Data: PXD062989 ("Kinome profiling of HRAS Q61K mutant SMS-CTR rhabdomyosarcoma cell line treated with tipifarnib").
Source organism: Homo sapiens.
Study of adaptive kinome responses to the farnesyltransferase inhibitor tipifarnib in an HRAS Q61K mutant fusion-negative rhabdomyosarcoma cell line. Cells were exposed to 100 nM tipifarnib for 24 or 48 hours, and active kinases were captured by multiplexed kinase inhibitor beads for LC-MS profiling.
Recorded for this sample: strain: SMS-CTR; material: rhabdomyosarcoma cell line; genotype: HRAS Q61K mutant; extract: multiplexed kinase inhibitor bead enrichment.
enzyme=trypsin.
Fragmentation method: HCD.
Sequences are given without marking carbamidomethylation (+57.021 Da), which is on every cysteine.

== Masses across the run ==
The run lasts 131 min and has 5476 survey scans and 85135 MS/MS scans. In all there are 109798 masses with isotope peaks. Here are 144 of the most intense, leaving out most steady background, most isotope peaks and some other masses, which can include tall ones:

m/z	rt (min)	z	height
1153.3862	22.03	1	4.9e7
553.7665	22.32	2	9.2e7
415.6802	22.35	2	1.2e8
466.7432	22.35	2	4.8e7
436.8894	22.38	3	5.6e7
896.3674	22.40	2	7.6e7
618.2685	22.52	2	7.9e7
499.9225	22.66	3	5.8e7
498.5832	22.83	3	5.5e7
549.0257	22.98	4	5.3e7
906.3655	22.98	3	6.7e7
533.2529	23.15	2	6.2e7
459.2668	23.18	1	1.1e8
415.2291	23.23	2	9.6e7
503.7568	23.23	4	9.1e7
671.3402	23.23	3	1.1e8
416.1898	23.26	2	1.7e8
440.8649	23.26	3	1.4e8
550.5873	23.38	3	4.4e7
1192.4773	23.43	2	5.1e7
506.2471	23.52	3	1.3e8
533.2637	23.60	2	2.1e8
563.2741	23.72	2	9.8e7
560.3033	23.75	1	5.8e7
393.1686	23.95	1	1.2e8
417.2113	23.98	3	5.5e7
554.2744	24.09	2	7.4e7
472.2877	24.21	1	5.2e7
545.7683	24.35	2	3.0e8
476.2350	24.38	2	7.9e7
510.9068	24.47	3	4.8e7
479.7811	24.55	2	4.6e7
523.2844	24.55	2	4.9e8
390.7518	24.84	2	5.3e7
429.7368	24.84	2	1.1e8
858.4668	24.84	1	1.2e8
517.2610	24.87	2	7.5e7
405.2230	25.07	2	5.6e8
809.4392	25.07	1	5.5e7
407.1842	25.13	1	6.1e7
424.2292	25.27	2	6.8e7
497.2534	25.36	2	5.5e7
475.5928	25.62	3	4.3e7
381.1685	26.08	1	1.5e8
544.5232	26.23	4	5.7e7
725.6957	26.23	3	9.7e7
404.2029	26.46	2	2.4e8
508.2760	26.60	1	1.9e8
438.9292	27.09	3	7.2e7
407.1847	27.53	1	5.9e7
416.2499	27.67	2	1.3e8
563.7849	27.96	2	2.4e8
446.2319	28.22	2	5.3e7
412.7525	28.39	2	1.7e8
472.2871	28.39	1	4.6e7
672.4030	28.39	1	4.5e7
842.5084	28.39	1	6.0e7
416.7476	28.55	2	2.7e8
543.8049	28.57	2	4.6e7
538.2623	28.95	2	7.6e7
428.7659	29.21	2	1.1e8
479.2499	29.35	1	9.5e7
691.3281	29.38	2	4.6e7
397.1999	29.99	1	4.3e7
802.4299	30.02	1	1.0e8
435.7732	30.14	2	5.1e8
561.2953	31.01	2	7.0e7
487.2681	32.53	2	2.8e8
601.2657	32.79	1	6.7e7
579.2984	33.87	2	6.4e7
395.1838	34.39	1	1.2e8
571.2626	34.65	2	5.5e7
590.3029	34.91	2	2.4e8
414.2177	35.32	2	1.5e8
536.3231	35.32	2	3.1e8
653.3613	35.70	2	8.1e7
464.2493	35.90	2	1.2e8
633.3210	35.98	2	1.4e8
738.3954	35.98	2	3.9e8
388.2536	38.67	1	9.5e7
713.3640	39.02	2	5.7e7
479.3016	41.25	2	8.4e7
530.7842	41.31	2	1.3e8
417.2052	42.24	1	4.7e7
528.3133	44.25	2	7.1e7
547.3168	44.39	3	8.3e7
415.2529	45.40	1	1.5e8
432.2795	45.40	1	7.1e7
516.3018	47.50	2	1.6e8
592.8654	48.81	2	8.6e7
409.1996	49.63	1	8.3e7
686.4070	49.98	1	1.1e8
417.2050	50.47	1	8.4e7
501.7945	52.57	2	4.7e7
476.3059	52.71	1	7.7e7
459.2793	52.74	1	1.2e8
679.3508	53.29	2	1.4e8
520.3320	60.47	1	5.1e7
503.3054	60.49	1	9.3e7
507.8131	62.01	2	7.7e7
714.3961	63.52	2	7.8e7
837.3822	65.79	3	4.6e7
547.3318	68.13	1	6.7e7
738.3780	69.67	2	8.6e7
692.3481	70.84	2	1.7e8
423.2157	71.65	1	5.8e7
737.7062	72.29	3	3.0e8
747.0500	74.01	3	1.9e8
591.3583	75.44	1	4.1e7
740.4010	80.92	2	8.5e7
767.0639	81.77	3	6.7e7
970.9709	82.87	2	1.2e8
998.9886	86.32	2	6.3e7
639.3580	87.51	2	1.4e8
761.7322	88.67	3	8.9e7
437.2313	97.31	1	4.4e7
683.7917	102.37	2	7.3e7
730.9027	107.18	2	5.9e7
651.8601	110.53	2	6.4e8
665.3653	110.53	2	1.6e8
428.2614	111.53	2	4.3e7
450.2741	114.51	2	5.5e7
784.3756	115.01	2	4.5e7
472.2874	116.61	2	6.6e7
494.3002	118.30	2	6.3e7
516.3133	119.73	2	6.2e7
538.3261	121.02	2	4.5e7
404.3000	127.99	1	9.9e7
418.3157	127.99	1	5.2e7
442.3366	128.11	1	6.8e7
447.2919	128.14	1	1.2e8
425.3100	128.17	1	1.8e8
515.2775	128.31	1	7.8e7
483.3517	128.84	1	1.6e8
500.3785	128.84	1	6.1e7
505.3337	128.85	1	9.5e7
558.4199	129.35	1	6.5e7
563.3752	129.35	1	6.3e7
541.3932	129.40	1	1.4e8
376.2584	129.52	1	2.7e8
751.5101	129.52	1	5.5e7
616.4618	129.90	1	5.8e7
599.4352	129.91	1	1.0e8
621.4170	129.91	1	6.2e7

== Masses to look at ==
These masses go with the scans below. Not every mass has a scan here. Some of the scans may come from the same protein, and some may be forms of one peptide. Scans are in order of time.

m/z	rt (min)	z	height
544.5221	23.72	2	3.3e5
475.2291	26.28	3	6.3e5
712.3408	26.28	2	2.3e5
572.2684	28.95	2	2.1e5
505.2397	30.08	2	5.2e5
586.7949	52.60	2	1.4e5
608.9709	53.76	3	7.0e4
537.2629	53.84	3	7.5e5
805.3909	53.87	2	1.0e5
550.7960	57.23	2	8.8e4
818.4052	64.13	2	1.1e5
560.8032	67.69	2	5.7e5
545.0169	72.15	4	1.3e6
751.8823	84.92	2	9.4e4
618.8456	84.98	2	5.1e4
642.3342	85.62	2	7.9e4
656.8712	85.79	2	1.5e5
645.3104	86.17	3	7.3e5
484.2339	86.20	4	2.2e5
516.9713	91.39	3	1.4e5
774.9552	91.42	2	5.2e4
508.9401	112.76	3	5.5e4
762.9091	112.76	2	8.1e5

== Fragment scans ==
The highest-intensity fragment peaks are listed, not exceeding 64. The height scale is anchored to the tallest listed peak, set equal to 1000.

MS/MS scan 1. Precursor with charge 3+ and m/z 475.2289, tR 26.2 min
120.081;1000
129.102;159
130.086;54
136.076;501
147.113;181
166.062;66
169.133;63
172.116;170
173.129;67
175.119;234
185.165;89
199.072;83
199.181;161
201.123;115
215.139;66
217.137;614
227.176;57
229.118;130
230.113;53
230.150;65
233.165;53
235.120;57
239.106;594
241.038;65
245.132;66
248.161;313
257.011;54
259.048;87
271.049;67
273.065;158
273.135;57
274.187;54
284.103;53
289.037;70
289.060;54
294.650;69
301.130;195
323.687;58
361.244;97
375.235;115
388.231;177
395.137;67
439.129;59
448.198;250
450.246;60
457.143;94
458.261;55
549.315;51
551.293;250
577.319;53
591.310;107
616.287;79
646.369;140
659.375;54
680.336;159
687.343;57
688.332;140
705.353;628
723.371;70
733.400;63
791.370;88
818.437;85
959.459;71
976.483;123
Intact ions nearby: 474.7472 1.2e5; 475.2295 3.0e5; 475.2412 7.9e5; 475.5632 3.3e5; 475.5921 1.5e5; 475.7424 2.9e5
Interpreted peaks:
- y1 +R, 175.119
- y2 +V, 274.187
- y3 +N, 388.231
- y4 +Y, 551.293
- y5 +E, 680.336
- y8 +PAQ, 976.483
- b3 +FYH, 448.198
- b5 +PA, 616.287
- y6-17, 791.370
- y8-17, 959.459
- immonium F, 120.081
- immonium Y, 136.076
Proposed sequence: FYHPAQEYNVR
How sure: very strong, 99%
Next best: none in contention

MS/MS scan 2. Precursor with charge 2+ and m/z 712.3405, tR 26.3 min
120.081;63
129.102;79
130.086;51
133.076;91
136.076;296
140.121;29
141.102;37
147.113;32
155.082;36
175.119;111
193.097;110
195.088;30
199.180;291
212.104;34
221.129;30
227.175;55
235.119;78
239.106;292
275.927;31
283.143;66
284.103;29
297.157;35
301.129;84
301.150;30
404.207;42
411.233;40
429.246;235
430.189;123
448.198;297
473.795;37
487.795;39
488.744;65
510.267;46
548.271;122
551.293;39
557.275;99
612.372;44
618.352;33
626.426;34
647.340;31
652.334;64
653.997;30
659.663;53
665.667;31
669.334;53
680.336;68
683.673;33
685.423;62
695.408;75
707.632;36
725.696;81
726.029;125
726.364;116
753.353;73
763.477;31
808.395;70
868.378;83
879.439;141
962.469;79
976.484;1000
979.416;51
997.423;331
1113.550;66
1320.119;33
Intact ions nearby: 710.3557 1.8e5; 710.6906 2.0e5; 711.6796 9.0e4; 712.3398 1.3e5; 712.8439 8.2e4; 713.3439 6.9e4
Same neutral mass as scan 1, at another charge and at about the same time. Shared peaks include that scan's b3, y1, y4, y5 and y8.
Interpreted peaks:
- y1 +R, 175.119
- y4 +YNV, 551.293
- y5 +E, 680.336
- y6 +Q, 808.395
- y7 +A, 879.439
- y8 +P, 976.484
- y8(2+), 488.744
- y9 +H, 1113.550
- y9(2+), 557.275
- b3 +FYH, 448.198
- y9-18(2+), 548.271
- b3-18, 430.189
- a2, 283.143
- int(HP), 235.119
- int(PAQ), 297.157
- int(YH), 301.129
- immonium F, 120.081
- immonium Y, 136.076
Proposed sequence: FYHPAQEYNVR
How sure: very strong, 99%
Next best: none in contention

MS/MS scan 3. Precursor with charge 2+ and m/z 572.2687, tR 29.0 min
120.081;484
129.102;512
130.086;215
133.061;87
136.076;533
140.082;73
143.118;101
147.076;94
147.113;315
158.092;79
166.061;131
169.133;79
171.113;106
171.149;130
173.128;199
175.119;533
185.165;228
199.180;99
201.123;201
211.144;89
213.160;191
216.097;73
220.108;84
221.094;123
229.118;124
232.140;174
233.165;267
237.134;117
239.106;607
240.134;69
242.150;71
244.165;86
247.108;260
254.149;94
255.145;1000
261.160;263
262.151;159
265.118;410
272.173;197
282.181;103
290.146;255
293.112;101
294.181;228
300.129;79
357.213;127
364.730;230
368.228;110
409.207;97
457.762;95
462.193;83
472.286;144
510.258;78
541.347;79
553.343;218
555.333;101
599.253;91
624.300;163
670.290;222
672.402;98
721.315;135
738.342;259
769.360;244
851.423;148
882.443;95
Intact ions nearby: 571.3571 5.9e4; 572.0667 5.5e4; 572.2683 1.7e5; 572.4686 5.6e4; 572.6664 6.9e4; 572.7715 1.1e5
Interpreted peaks:
- y1 +K, 147.113
- y2 +F, 294.181
- y3 +D, 409.207
- y4 +T, 510.258
- y5 +N, 624.300
- y6 +N, 738.342
- y7 +I, 851.423
- b2 +EY, 293.112
- y1-18, 129.102
- y1-17, 130.086
- y6-17, 721.315
- a2, 265.118
- immonium F, 120.081
- immonium Y, 136.076
Proposed sequence: EYINNTDFK
How sure: very strong, 99%
Next best: none in contention

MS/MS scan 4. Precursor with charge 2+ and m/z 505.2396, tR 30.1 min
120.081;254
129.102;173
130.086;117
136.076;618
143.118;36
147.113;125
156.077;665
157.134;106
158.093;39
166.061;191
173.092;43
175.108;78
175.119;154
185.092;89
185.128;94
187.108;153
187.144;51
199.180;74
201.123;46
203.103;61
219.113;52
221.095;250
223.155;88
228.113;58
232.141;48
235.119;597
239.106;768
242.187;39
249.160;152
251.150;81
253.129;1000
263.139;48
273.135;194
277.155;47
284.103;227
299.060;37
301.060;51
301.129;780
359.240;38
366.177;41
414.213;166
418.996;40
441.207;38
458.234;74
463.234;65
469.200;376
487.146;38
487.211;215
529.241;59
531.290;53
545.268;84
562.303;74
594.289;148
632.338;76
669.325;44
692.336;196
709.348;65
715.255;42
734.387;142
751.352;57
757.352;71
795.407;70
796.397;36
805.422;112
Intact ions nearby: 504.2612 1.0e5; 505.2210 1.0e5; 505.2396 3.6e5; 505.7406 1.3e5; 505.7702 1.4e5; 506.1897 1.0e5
Interpreted peaks:
- y1 +H, 156.077
- y2 +P, 253.129
- y6, 709.348
- b2 +YH, 301.129
- b3 +I, 414.213
- b4 +D, 529.241
- b6 +LD, 757.352
- y2-18, 235.119
- y4-18, 463.234
- a2, 273.135
- int(HID), 366.177
- immonium Y, 136.076
Proposed sequence: YHIDLDPH
How sure: strong, 95%
Next best: none in contention

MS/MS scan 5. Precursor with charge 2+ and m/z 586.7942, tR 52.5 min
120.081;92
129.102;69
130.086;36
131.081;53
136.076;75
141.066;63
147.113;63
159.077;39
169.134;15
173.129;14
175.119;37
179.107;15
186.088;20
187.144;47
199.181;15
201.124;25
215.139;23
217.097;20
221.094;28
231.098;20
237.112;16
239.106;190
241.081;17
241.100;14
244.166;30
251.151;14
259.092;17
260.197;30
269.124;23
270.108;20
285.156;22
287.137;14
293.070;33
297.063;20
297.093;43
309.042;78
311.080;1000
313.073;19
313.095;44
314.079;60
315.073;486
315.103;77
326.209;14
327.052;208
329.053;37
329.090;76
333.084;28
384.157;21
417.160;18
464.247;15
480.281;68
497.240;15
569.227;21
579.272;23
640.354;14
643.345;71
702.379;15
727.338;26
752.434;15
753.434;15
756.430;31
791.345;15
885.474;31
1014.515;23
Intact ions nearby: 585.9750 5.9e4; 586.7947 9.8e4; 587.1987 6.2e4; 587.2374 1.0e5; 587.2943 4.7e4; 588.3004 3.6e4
Interpreted peaks:
- y1 +K, 147.113
- y2 +L, 260.197
- y4 +GY, 480.281
- y5 +Y, 643.345
- y6 +L, 756.430
- y7 +E, 885.474
- y8 +E, 1014.515
- b2 +GT, 159.077
- b4 +EE, 417.160
- y1-18, 129.102
- y1-17, 130.086
- b2-18, 141.066
- b3-18, 270.108
- a2, 131.081
- immonium Y, 136.076
Proposed sequence: GTEELYGYLK
How sure: very strong, 99%
Next best: none in contention

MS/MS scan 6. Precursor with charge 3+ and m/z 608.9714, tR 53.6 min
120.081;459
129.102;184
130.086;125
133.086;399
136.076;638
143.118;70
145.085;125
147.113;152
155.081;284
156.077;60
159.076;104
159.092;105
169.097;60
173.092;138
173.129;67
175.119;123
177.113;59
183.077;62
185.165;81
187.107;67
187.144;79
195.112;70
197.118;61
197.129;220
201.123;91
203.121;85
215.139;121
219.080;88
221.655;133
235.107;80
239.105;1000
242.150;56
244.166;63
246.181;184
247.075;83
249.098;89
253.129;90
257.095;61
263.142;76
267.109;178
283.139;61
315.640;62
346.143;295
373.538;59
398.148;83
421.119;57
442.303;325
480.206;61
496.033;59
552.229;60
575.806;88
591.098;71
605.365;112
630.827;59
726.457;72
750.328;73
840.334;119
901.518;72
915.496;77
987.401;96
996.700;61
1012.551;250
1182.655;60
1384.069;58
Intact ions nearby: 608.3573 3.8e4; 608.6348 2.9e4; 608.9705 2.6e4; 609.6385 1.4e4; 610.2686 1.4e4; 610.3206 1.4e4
Interpreted peaks:
- y1 +K, 147.113
- y2 +V, 246.181
- y3(2+) +V, 173.129
- y4 +P, 442.303
- y4(2+), 221.655
- y5 +Y, 605.365
- y7 +YF, 915.496
- y8 +P, 1012.551
- y1-18, 129.102
- y1-17, 130.086
- y10-18(2+), 630.827
- immonium F, 120.081
- immonium Y, 136.076
Proposed sequence: AKEAM[Oxidation]EHPYFYPVVK
How sure: very strong, 99%
Next best: none in contention

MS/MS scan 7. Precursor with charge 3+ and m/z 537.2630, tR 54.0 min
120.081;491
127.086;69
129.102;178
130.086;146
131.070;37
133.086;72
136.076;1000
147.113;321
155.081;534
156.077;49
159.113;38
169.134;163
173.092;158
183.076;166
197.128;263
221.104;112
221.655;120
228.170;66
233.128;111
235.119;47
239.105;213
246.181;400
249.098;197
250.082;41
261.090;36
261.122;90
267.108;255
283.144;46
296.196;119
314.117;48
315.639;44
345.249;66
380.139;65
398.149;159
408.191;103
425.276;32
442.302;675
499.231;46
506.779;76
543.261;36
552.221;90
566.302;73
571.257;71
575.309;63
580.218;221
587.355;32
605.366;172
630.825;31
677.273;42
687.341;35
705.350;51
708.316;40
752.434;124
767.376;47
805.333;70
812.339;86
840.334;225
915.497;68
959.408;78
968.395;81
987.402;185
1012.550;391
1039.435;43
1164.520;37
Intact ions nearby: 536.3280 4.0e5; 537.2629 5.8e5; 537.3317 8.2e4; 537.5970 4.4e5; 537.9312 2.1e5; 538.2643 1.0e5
Compared with scan 6, this peptide measures about 215.13 Da lighter. Recurring here: scan 6's y1, y2, y4, y4(2+), y5, y7 and y8.
Interpreted peaks:
- y1 +K, 147.113
- y2 +V, 246.181
- y3 +V, 345.249
- y4 +P, 442.302
- y4(2+), 221.655
- y5 +Y, 605.366
- y6 +F, 752.434
- y7 +Y, 915.497
- y8 +P, 1012.550
- y8(2+), 506.779
- y9(2+) +H, 575.309
- y11(2+) +ME, 705.350
- y1-18, 129.102
- y1-17, 130.086
- y2-18, 228.170
- y4-17, 425.276
- y10-18(2+), 630.825
- b2-18, 183.076
- b3-18, 314.117
- b5-18, 580.218
- b6-18, 677.273
- b7-18, 840.334
- b8-18, 987.402
- a2, 173.092
- int(PV-28), 169.134
- int(PV), 197.128
- int(PY-28), 233.128
- int(HP), 235.119
- int(EH-18), 249.098
- int(ME), 261.090
- int(PY), 261.122
- int(EH), 267.108
- int(PVV), 296.196
- int(MEH-18), 380.139
- int(MEH), 398.149
- int(PYF), 408.191
- int(PYFY), 571.257
- int(PYFYPV), 767.376
- immonium F, 120.081
- immonium Y, 136.076
Proposed sequence: EAMEHPYFYPVVK
How sure: very strong, 99%
Next best: none in contention

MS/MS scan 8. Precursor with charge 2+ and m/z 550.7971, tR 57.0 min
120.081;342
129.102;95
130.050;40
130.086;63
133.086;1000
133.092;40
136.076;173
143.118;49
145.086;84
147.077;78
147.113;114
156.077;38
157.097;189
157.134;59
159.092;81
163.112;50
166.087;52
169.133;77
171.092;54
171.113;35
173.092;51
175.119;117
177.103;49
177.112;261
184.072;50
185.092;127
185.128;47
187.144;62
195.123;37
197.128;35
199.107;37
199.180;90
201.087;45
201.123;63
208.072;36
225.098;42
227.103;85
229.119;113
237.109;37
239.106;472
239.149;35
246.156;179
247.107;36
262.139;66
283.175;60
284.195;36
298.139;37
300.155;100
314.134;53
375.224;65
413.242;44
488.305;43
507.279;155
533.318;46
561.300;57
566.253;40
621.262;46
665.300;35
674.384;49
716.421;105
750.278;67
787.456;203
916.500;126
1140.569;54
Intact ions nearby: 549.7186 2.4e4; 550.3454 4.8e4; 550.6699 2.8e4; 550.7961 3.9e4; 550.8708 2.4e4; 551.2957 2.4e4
Interpreted peaks:
- y1 +K, 147.113
- y2 +D, 262.139
- y3 +L, 375.224
- y4 +L, 488.305
- y6 +LD, 716.421
- y7 +A, 787.456
- y8 +E, 916.500
- y9(2+) +P, 507.279
- b2 +SP, 185.092
- b3 +E, 314.134
- y1-18, 129.102
- y1-17, 130.086
- a2, 157.097
- int(PEA), 298.139
- int(ALD), 300.155
- int(ALDL), 413.242
Proposed sequence: SPEALDLLDK
How sure: very strong, 99%
Next best: none in contention

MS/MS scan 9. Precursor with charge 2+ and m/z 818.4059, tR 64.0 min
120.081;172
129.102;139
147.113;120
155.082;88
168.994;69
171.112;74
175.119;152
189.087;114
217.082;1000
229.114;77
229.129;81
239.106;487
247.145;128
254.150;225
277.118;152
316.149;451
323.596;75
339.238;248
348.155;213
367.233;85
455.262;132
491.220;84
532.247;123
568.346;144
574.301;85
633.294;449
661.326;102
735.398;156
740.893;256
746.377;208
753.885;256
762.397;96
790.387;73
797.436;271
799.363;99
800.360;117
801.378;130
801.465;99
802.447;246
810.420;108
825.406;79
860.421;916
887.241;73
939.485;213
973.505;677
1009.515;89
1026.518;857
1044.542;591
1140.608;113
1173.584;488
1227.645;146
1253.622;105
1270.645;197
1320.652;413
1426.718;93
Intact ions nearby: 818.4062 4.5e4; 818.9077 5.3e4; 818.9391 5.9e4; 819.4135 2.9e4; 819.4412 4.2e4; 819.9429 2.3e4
Interpreted peaks:
- y1 +R, 175.119
- y4 +NNE, 532.247
- y5 +T, 633.294
- y6 +I, 746.377
- y7 +N, 860.421
- y8 +I, 973.505
- y9 +A, 1044.542
- y10 +E, 1173.584
- y11 +F, 1320.652
- b2 +SE, 217.082
- b3 +V, 316.149
- a2, 189.087
- int(VF), 247.145
- int(FE), 277.118
- int(FEA), 348.155
- immonium F, 120.081
Proposed sequence: SEVFEAINITNNER
How sure: very strong, 99%
Next best: none in contention

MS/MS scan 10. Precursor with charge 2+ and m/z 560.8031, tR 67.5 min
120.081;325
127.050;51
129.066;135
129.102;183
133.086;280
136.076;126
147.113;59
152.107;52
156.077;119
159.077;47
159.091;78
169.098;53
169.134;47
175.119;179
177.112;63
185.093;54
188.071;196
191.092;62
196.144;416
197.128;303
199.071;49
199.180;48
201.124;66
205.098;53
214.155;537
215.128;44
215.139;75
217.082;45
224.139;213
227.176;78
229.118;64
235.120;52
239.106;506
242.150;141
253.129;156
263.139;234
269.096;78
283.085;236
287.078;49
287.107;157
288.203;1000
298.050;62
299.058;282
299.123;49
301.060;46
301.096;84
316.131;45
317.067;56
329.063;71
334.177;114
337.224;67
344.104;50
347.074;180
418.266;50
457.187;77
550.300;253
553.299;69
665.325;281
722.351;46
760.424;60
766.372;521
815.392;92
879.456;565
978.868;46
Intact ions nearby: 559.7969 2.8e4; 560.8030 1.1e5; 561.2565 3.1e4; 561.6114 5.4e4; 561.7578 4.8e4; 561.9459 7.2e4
Interpreted peaks:
- y1 +R, 175.119
- y2 +I, 288.203
- y4 +FD, 550.300
- y5 +D, 665.325
- y6 +T, 766.372
- y7 +L, 879.456
- b2 +QI, 242.150
- b2-18, 224.139
- b3-18, 337.224
- b5-18, 553.299
- b7-18, 815.392
- a2, 214.155
- int(LT-18), 197.128
- int(TD-18), 199.071
- int(IL-28), 199.180
- int(DI-28), 201.124
- int(LT), 215.139
- int(TD), 217.082
- int(IL), 227.176
- int(DI), 229.118
- immonium F, 120.081
Proposed sequence: QILTDFDIR
How sure: very strong, 99%
Next best: none in contention

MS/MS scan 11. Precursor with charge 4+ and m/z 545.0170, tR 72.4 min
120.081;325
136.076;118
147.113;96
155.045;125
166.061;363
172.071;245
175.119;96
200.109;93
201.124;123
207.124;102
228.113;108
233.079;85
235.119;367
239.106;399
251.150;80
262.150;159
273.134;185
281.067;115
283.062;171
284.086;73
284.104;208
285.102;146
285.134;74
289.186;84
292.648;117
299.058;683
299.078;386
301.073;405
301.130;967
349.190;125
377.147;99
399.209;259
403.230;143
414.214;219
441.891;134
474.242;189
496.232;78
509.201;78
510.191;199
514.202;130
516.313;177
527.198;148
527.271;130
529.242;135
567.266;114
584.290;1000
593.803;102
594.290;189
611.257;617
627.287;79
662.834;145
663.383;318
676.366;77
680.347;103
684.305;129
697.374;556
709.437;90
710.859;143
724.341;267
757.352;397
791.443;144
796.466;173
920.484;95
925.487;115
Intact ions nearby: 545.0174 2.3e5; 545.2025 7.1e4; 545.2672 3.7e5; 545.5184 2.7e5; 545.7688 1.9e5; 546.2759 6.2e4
Against scan 4, the neutral mass is about 1167.57 Da heavier. Shared peaks include scan 4's b2, b3, b4 and b6.
Interpreted peaks:
- y1 +R, 175.119
- y2 +S, 262.150
- y3 +H, 399.209
- y3(2+), 200.109
- y4 +Q, 527.271
- y5 +G, 584.290
- y5(2+), 292.648
- y6 +L, 697.374
- y6(2+), 349.190
- y8 +DI, 925.487
- y10(2+) +FN, 593.803
- y11(3+) +H, 441.891
- y12(2+) +P, 710.859
- y12(3+), 474.242
- b2 +YH, 301.130
- b3 +I, 414.214
- b4 +D, 529.242
- b6 +LD, 757.352
- b8(2+) +PH, 496.232
- b11(2+) +FND, 684.305
- y5-17, 567.266
- y6-17, 680.347
- a2, 273.134
- int(PH-28), 207.124
- int(PH), 235.119
- int(HI), 251.150
- int(HF), 285.134
- int(FND), 377.147
- int(HFND), 514.202
- int(PHFND), 611.257
- int(PHFNDI), 724.341
- immonium F, 120.081
- immonium Y, 136.076
Proposed sequence: YHIDLDPHFNDILGQHSR
How sure: very strong, 99%
Next best: none in contention

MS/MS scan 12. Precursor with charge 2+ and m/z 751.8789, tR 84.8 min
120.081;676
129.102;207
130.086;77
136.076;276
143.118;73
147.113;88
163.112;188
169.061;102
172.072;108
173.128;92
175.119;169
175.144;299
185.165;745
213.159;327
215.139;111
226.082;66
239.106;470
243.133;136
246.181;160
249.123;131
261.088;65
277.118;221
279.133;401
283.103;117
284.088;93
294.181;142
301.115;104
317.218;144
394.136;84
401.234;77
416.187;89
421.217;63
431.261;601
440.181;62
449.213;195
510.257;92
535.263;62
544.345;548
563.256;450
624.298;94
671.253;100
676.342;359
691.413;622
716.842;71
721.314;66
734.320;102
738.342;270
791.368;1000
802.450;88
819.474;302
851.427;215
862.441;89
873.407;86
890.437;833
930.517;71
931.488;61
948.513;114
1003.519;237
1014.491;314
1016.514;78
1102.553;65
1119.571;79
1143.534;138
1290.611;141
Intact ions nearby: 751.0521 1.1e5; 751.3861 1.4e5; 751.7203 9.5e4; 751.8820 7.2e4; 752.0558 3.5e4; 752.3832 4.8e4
Against scan 3, the neutral mass is about 359.22 Da heavier. Recurring here: scan 3's y1, y2, y4, y5, y6 and y7.
Interpreted peaks:
- y1 +K, 147.113
- y2 +F, 294.181
- y4 +TD, 510.257
- y5 +N, 624.298
- y6 +N, 738.342
- y7 +I, 851.427
- y8 +Y, 1014.491
- y9 +E, 1143.534
- y10 +F, 1290.611
- b2 +LV, 213.159
- y1-18, 129.102
- y1-17, 130.086
- y6-17, 721.314
- b7-17, 862.441
- a2, 185.165
- int(FEY), 440.181
- immonium F, 120.081
- immonium Y, 136.076
Proposed sequence: LVFEYINNTDFK
How sure: very strong, 99%
Next best: none in contention

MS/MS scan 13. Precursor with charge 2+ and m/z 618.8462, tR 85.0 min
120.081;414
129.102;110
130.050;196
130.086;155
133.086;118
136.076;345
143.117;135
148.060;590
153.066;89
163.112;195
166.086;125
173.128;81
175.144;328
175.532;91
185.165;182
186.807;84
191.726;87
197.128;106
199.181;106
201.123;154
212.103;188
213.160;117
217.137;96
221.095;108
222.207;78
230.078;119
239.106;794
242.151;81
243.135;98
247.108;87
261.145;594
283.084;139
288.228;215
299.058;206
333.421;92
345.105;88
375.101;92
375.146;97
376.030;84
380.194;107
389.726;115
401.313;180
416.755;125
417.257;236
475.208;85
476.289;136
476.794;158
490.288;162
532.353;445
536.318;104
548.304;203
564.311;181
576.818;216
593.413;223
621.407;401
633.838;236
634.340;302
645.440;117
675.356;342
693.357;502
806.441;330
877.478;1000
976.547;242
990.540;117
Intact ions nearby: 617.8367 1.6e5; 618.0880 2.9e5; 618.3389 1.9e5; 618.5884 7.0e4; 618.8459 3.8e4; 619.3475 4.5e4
Interpreted peaks:
- y1 +E, 148.060
- y2 +L, 261.145
- b5, 564.311
- b6 +E, 693.357
- b7 +I, 806.441
- b8 +A, 877.478
- b9 +V, 976.547
- y1-18, 130.050
- y2-18, 243.135
- b10-18(2+), 536.318
- int(LHE), 380.194
Proposed sequence: AEILHEIAVLE
How sure: very strong, 99%
Next best: none in contention

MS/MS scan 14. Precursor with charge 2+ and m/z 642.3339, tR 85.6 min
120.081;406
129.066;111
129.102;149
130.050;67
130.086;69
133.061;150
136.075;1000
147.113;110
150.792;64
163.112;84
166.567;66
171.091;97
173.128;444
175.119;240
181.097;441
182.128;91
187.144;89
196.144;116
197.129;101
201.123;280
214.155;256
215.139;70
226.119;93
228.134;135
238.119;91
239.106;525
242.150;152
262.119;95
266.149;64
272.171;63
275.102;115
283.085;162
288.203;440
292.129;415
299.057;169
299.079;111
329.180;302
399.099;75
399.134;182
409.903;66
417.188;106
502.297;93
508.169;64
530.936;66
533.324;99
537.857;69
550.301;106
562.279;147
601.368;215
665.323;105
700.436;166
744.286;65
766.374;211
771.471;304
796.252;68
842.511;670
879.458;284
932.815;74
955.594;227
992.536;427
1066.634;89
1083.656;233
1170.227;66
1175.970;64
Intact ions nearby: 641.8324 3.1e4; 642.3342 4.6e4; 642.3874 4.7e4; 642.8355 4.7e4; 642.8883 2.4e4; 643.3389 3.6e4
Against scan 10, this peptide measures about 163.06 Da heavier. Recurring here: that scan's y1, y2, y4, y5, y6 and y7.
Interpreted peaks:
- y1 +R, 175.119
- y2 +I, 288.203
- y4 +FD, 550.301
- y5 +D, 665.323
- y6 +T, 766.374
- y7 +L, 879.458
- y8 +I, 992.536
- b2 +YQ, 292.129
- b2-17, 275.102
- immonium F, 120.081
- immonium Y, 136.075
Proposed sequence: YQILTDFDIR
How sure: very strong, 99%
Next best: none in contention

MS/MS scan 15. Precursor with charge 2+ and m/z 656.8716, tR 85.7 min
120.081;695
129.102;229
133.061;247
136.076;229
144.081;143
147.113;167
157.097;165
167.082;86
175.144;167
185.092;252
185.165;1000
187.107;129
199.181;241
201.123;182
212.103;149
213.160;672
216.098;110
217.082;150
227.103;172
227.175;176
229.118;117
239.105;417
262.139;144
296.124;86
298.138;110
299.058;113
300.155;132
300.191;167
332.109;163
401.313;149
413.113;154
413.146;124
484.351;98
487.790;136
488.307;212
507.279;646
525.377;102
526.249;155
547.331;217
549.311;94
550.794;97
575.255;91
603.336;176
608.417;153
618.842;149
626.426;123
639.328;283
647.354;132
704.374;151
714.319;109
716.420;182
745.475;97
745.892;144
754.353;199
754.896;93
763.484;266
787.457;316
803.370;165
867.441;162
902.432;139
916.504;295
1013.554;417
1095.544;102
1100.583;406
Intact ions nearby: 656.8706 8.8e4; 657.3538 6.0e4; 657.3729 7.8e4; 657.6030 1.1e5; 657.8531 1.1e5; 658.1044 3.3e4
Relative to scan 8, this peptide measures about 212.15 Da heavier. Shared peaks include that scan's y1, y2, y4, y6, y7, y8 and y9(2+).
Interpreted peaks:
- y1 +K, 147.113
- y2 +D, 262.139
- y4 +LL, 488.307
- y5 +D, 603.336
- y6 +L, 716.420
- y7 +A, 787.457
- y8 +E, 916.504
- y9 +P, 1013.554
- y9(2+), 507.279
- y10 +S, 1100.583
- y10(2+), 550.794
- b2 +LV, 213.160
- b3 +S, 300.191
- y1-18, 129.102
- a2, 185.165
- int(PEA), 298.138
- int(ALD), 300.155
- int(PEALD), 526.249
Proposed sequence: LVSPEALDLLDK
How sure: very strong, 99%
Next best: none in contention

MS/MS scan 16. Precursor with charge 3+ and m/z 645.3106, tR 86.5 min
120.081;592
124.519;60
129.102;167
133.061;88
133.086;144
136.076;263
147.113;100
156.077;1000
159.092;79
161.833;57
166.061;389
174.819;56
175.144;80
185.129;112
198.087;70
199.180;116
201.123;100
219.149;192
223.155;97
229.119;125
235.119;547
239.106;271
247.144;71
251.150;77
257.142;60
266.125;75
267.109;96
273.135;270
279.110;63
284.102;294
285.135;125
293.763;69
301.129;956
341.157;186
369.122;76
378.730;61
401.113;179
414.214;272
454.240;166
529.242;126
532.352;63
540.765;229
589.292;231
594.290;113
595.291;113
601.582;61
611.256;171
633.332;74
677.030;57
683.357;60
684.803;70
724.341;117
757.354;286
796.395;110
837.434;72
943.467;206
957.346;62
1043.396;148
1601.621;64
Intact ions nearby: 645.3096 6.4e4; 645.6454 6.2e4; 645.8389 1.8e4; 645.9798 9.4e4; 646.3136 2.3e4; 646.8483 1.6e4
Relative to scan 11, the neutral mass is about 243.13 Da lighter. Shared peaks include that scan's b2, b3, b4 and b6. Shifted by that mass, divided by the ion's charge: that scan's y3 to 156.077 (y1 here), y5 to 341.157 (y3 here), y6 to 454.240 (y4 here), y12(2+) to 589.292 (y10(2+) here).
Interpreted peaks:
- y1 +H, 156.077
- y3 +GQ, 341.157
- y4 +L, 454.240
- y7 +NDI, 796.395
- y8 +F, 943.467
- y9(2+) +H, 540.765
- y10(2+) +P, 589.292
- b2 +YH, 301.129
- b3 +I, 414.214
- b4 +D, 529.242
- b6 +LD, 757.354
- y2-18, 266.125
- y2-17, 267.109
- a2, 273.135
- int(ID-28), 201.123
- int(HI-28), 223.155
- int(ID), 229.119
- int(PH), 235.119
- int(HI), 251.150
- int(HF-28), 257.142
- int(HF), 285.135
- int(PHFND), 611.256
- int(PHFNDI), 724.341
- immonium F, 120.081
- immonium Y, 136.076
Proposed sequence: YHIDLDPHFNDILGQH
How sure: very strong, 99%
Next best: none in contention

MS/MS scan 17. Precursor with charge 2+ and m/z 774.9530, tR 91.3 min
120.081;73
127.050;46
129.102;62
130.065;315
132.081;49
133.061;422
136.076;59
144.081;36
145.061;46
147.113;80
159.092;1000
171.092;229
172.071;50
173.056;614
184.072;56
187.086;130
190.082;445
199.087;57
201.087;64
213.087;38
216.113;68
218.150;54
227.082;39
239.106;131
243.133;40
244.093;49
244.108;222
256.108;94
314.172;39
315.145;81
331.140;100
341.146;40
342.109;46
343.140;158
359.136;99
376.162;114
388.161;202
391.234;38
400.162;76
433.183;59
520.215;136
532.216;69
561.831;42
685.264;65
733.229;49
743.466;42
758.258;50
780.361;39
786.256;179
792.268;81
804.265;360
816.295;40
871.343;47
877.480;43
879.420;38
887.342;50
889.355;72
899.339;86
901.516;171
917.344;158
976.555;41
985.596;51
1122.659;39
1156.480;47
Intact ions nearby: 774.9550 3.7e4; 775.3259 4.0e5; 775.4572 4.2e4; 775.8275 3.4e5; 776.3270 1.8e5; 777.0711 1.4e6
Interpreted peaks:
- y1 +K, 147.113
- y2 +A, 218.150
- y7, 743.466
- y9 +EI, 985.596
- y10 +H, 1122.659
- y10(2+), 561.831
- b2 +AE, 201.087
- b3 +I, 314.172
- b8, 877.480
- b9 +V, 976.555
- y1-18, 129.102
Proposed sequence: AEILHEIAVLELAK
How sure: strong, 90%
Next best: none in contention

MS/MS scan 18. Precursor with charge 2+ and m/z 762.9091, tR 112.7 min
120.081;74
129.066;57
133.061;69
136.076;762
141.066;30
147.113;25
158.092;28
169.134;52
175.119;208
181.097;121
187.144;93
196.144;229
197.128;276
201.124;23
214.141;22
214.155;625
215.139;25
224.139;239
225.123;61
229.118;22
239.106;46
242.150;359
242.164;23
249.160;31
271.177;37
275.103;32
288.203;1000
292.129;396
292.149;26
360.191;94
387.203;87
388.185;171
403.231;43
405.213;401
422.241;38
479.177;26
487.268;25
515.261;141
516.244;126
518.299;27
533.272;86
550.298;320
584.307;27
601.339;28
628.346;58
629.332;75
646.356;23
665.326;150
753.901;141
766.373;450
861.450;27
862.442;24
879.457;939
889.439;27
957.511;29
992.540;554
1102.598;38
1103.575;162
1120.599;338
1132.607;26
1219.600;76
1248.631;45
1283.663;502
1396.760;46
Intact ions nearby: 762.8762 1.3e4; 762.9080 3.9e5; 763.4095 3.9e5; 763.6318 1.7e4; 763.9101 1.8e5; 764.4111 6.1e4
Relative to scan 14, this peptide measures about 241.15 Da heavier. Shared peaks include that scan's y1, y2, y4, y5, y6, y7 and y8. Moved by the same mass: scan 14's b2 to 533.272 (b4 here).
Interpreted peaks:
- y1 +R, 175.119
- y2 +I, 288.203
- y3 +D, 403.231
- y4 +F, 550.298
- y5 +D, 665.326
- y6 +T, 766.373
- y7 +L, 879.457
- y8 +I, 992.540
- y9 +Q, 1120.599
- y10 +Y, 1283.663
- b2 +QL, 242.150
- b3 +Y, 405.213
- b4 +Q, 533.272
- b5 +I, 646.356
- y1-17, 158.092
- y2-17, 271.177
- y7-18, 861.450
- y9-18, 1102.598
- y9-17, 1103.575
- b2-18, 224.139
- b2-17, 225.123
- b3-18, 387.203
- b3-17, 388.185
- b4-18, 515.261
- b4-17, 516.244
- b5-18, 628.346
- b5-17, 629.332
- b8-18, 957.511
- b10-18, 1219.600
- a2, 214.155
- p-18(2+), 753.901
- int(LT-28), 187.144
- int(LT-18), 197.128
- int(DI-28), 201.124
- int(LT), 215.139
- int(DI), 229.118
- int(YQ), 292.129
- int(TDFD), 479.177
- int(LYQI), 518.299
- immonium F, 120.081
- immonium Y, 136.076
Proposed sequence: QLYQILTDFDIR
How sure: very strong, 99%
Next best: none in contention

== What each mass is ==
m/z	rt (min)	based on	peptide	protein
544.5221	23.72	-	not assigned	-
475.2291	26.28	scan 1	FYHPAQEYNVR	CSNK2A2
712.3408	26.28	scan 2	FYHPAQEYNVR	CSNK2A2
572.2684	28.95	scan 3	EYINNTDFK	CSNK2A2
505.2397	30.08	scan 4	YHIDLDPH	CSNK2A2
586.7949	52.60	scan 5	GTEELYGYLK	CSNK2A2
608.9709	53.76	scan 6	AKEAM[Oxidation]EHPYFYPVVK	CSNK2A2
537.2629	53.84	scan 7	EAMEHPYFYPVVK	CSNK2A2
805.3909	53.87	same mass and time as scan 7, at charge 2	EAMEHPYFYPVVK	CSNK2A2
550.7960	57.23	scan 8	SPEALDLLDK	CSNK2A2
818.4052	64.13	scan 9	SEVFEAINITNNER	CSNK2A2
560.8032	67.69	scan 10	QILTDFDIR	CSNK2A2
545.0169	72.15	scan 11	YHIDLDPHFNDILGQHSR	CSNK2A2
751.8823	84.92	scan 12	LVFEYINNTDFK	CSNK2A2
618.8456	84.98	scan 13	AEILHEIAVLE	STK17B
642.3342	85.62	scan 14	YQILTDFDIR	CSNK2A2
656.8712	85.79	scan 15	LVSPEALDLLDK	CSNK2A2
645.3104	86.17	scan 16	YHIDLDPHFNDILGQH	CSNK2A2
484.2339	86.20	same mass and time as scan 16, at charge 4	YHIDLDPHFNDILGQH	CSNK2A2
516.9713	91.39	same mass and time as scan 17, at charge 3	AEILHEIAVLELAK	STK17B
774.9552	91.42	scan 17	AEILHEIAVLELAK	STK17B
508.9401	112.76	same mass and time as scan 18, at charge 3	QLYQILTDFDIR	CSNK2A2
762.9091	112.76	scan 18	QLYQILTDFDIR	CSNK2A2

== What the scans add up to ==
- Scans 1, 2, 3, 4, 5, 6, 7, 8, 9, 10, 11, 12, 14, 15, 16 and 18: 15 peptides of Casein kinase II subunit alpha' (CSNK2A2, P19784). These scans cover residues 52-65, 112-135, 182-192, 251-260, 262-279, 293-304 and 316-330 of its 350 residues.
- Scans 13 and 17: 2 peptides of Serine/threonine-protein kinase 17B (STK17B, O94768). These scans cover residues 75-88 of its 372 residues.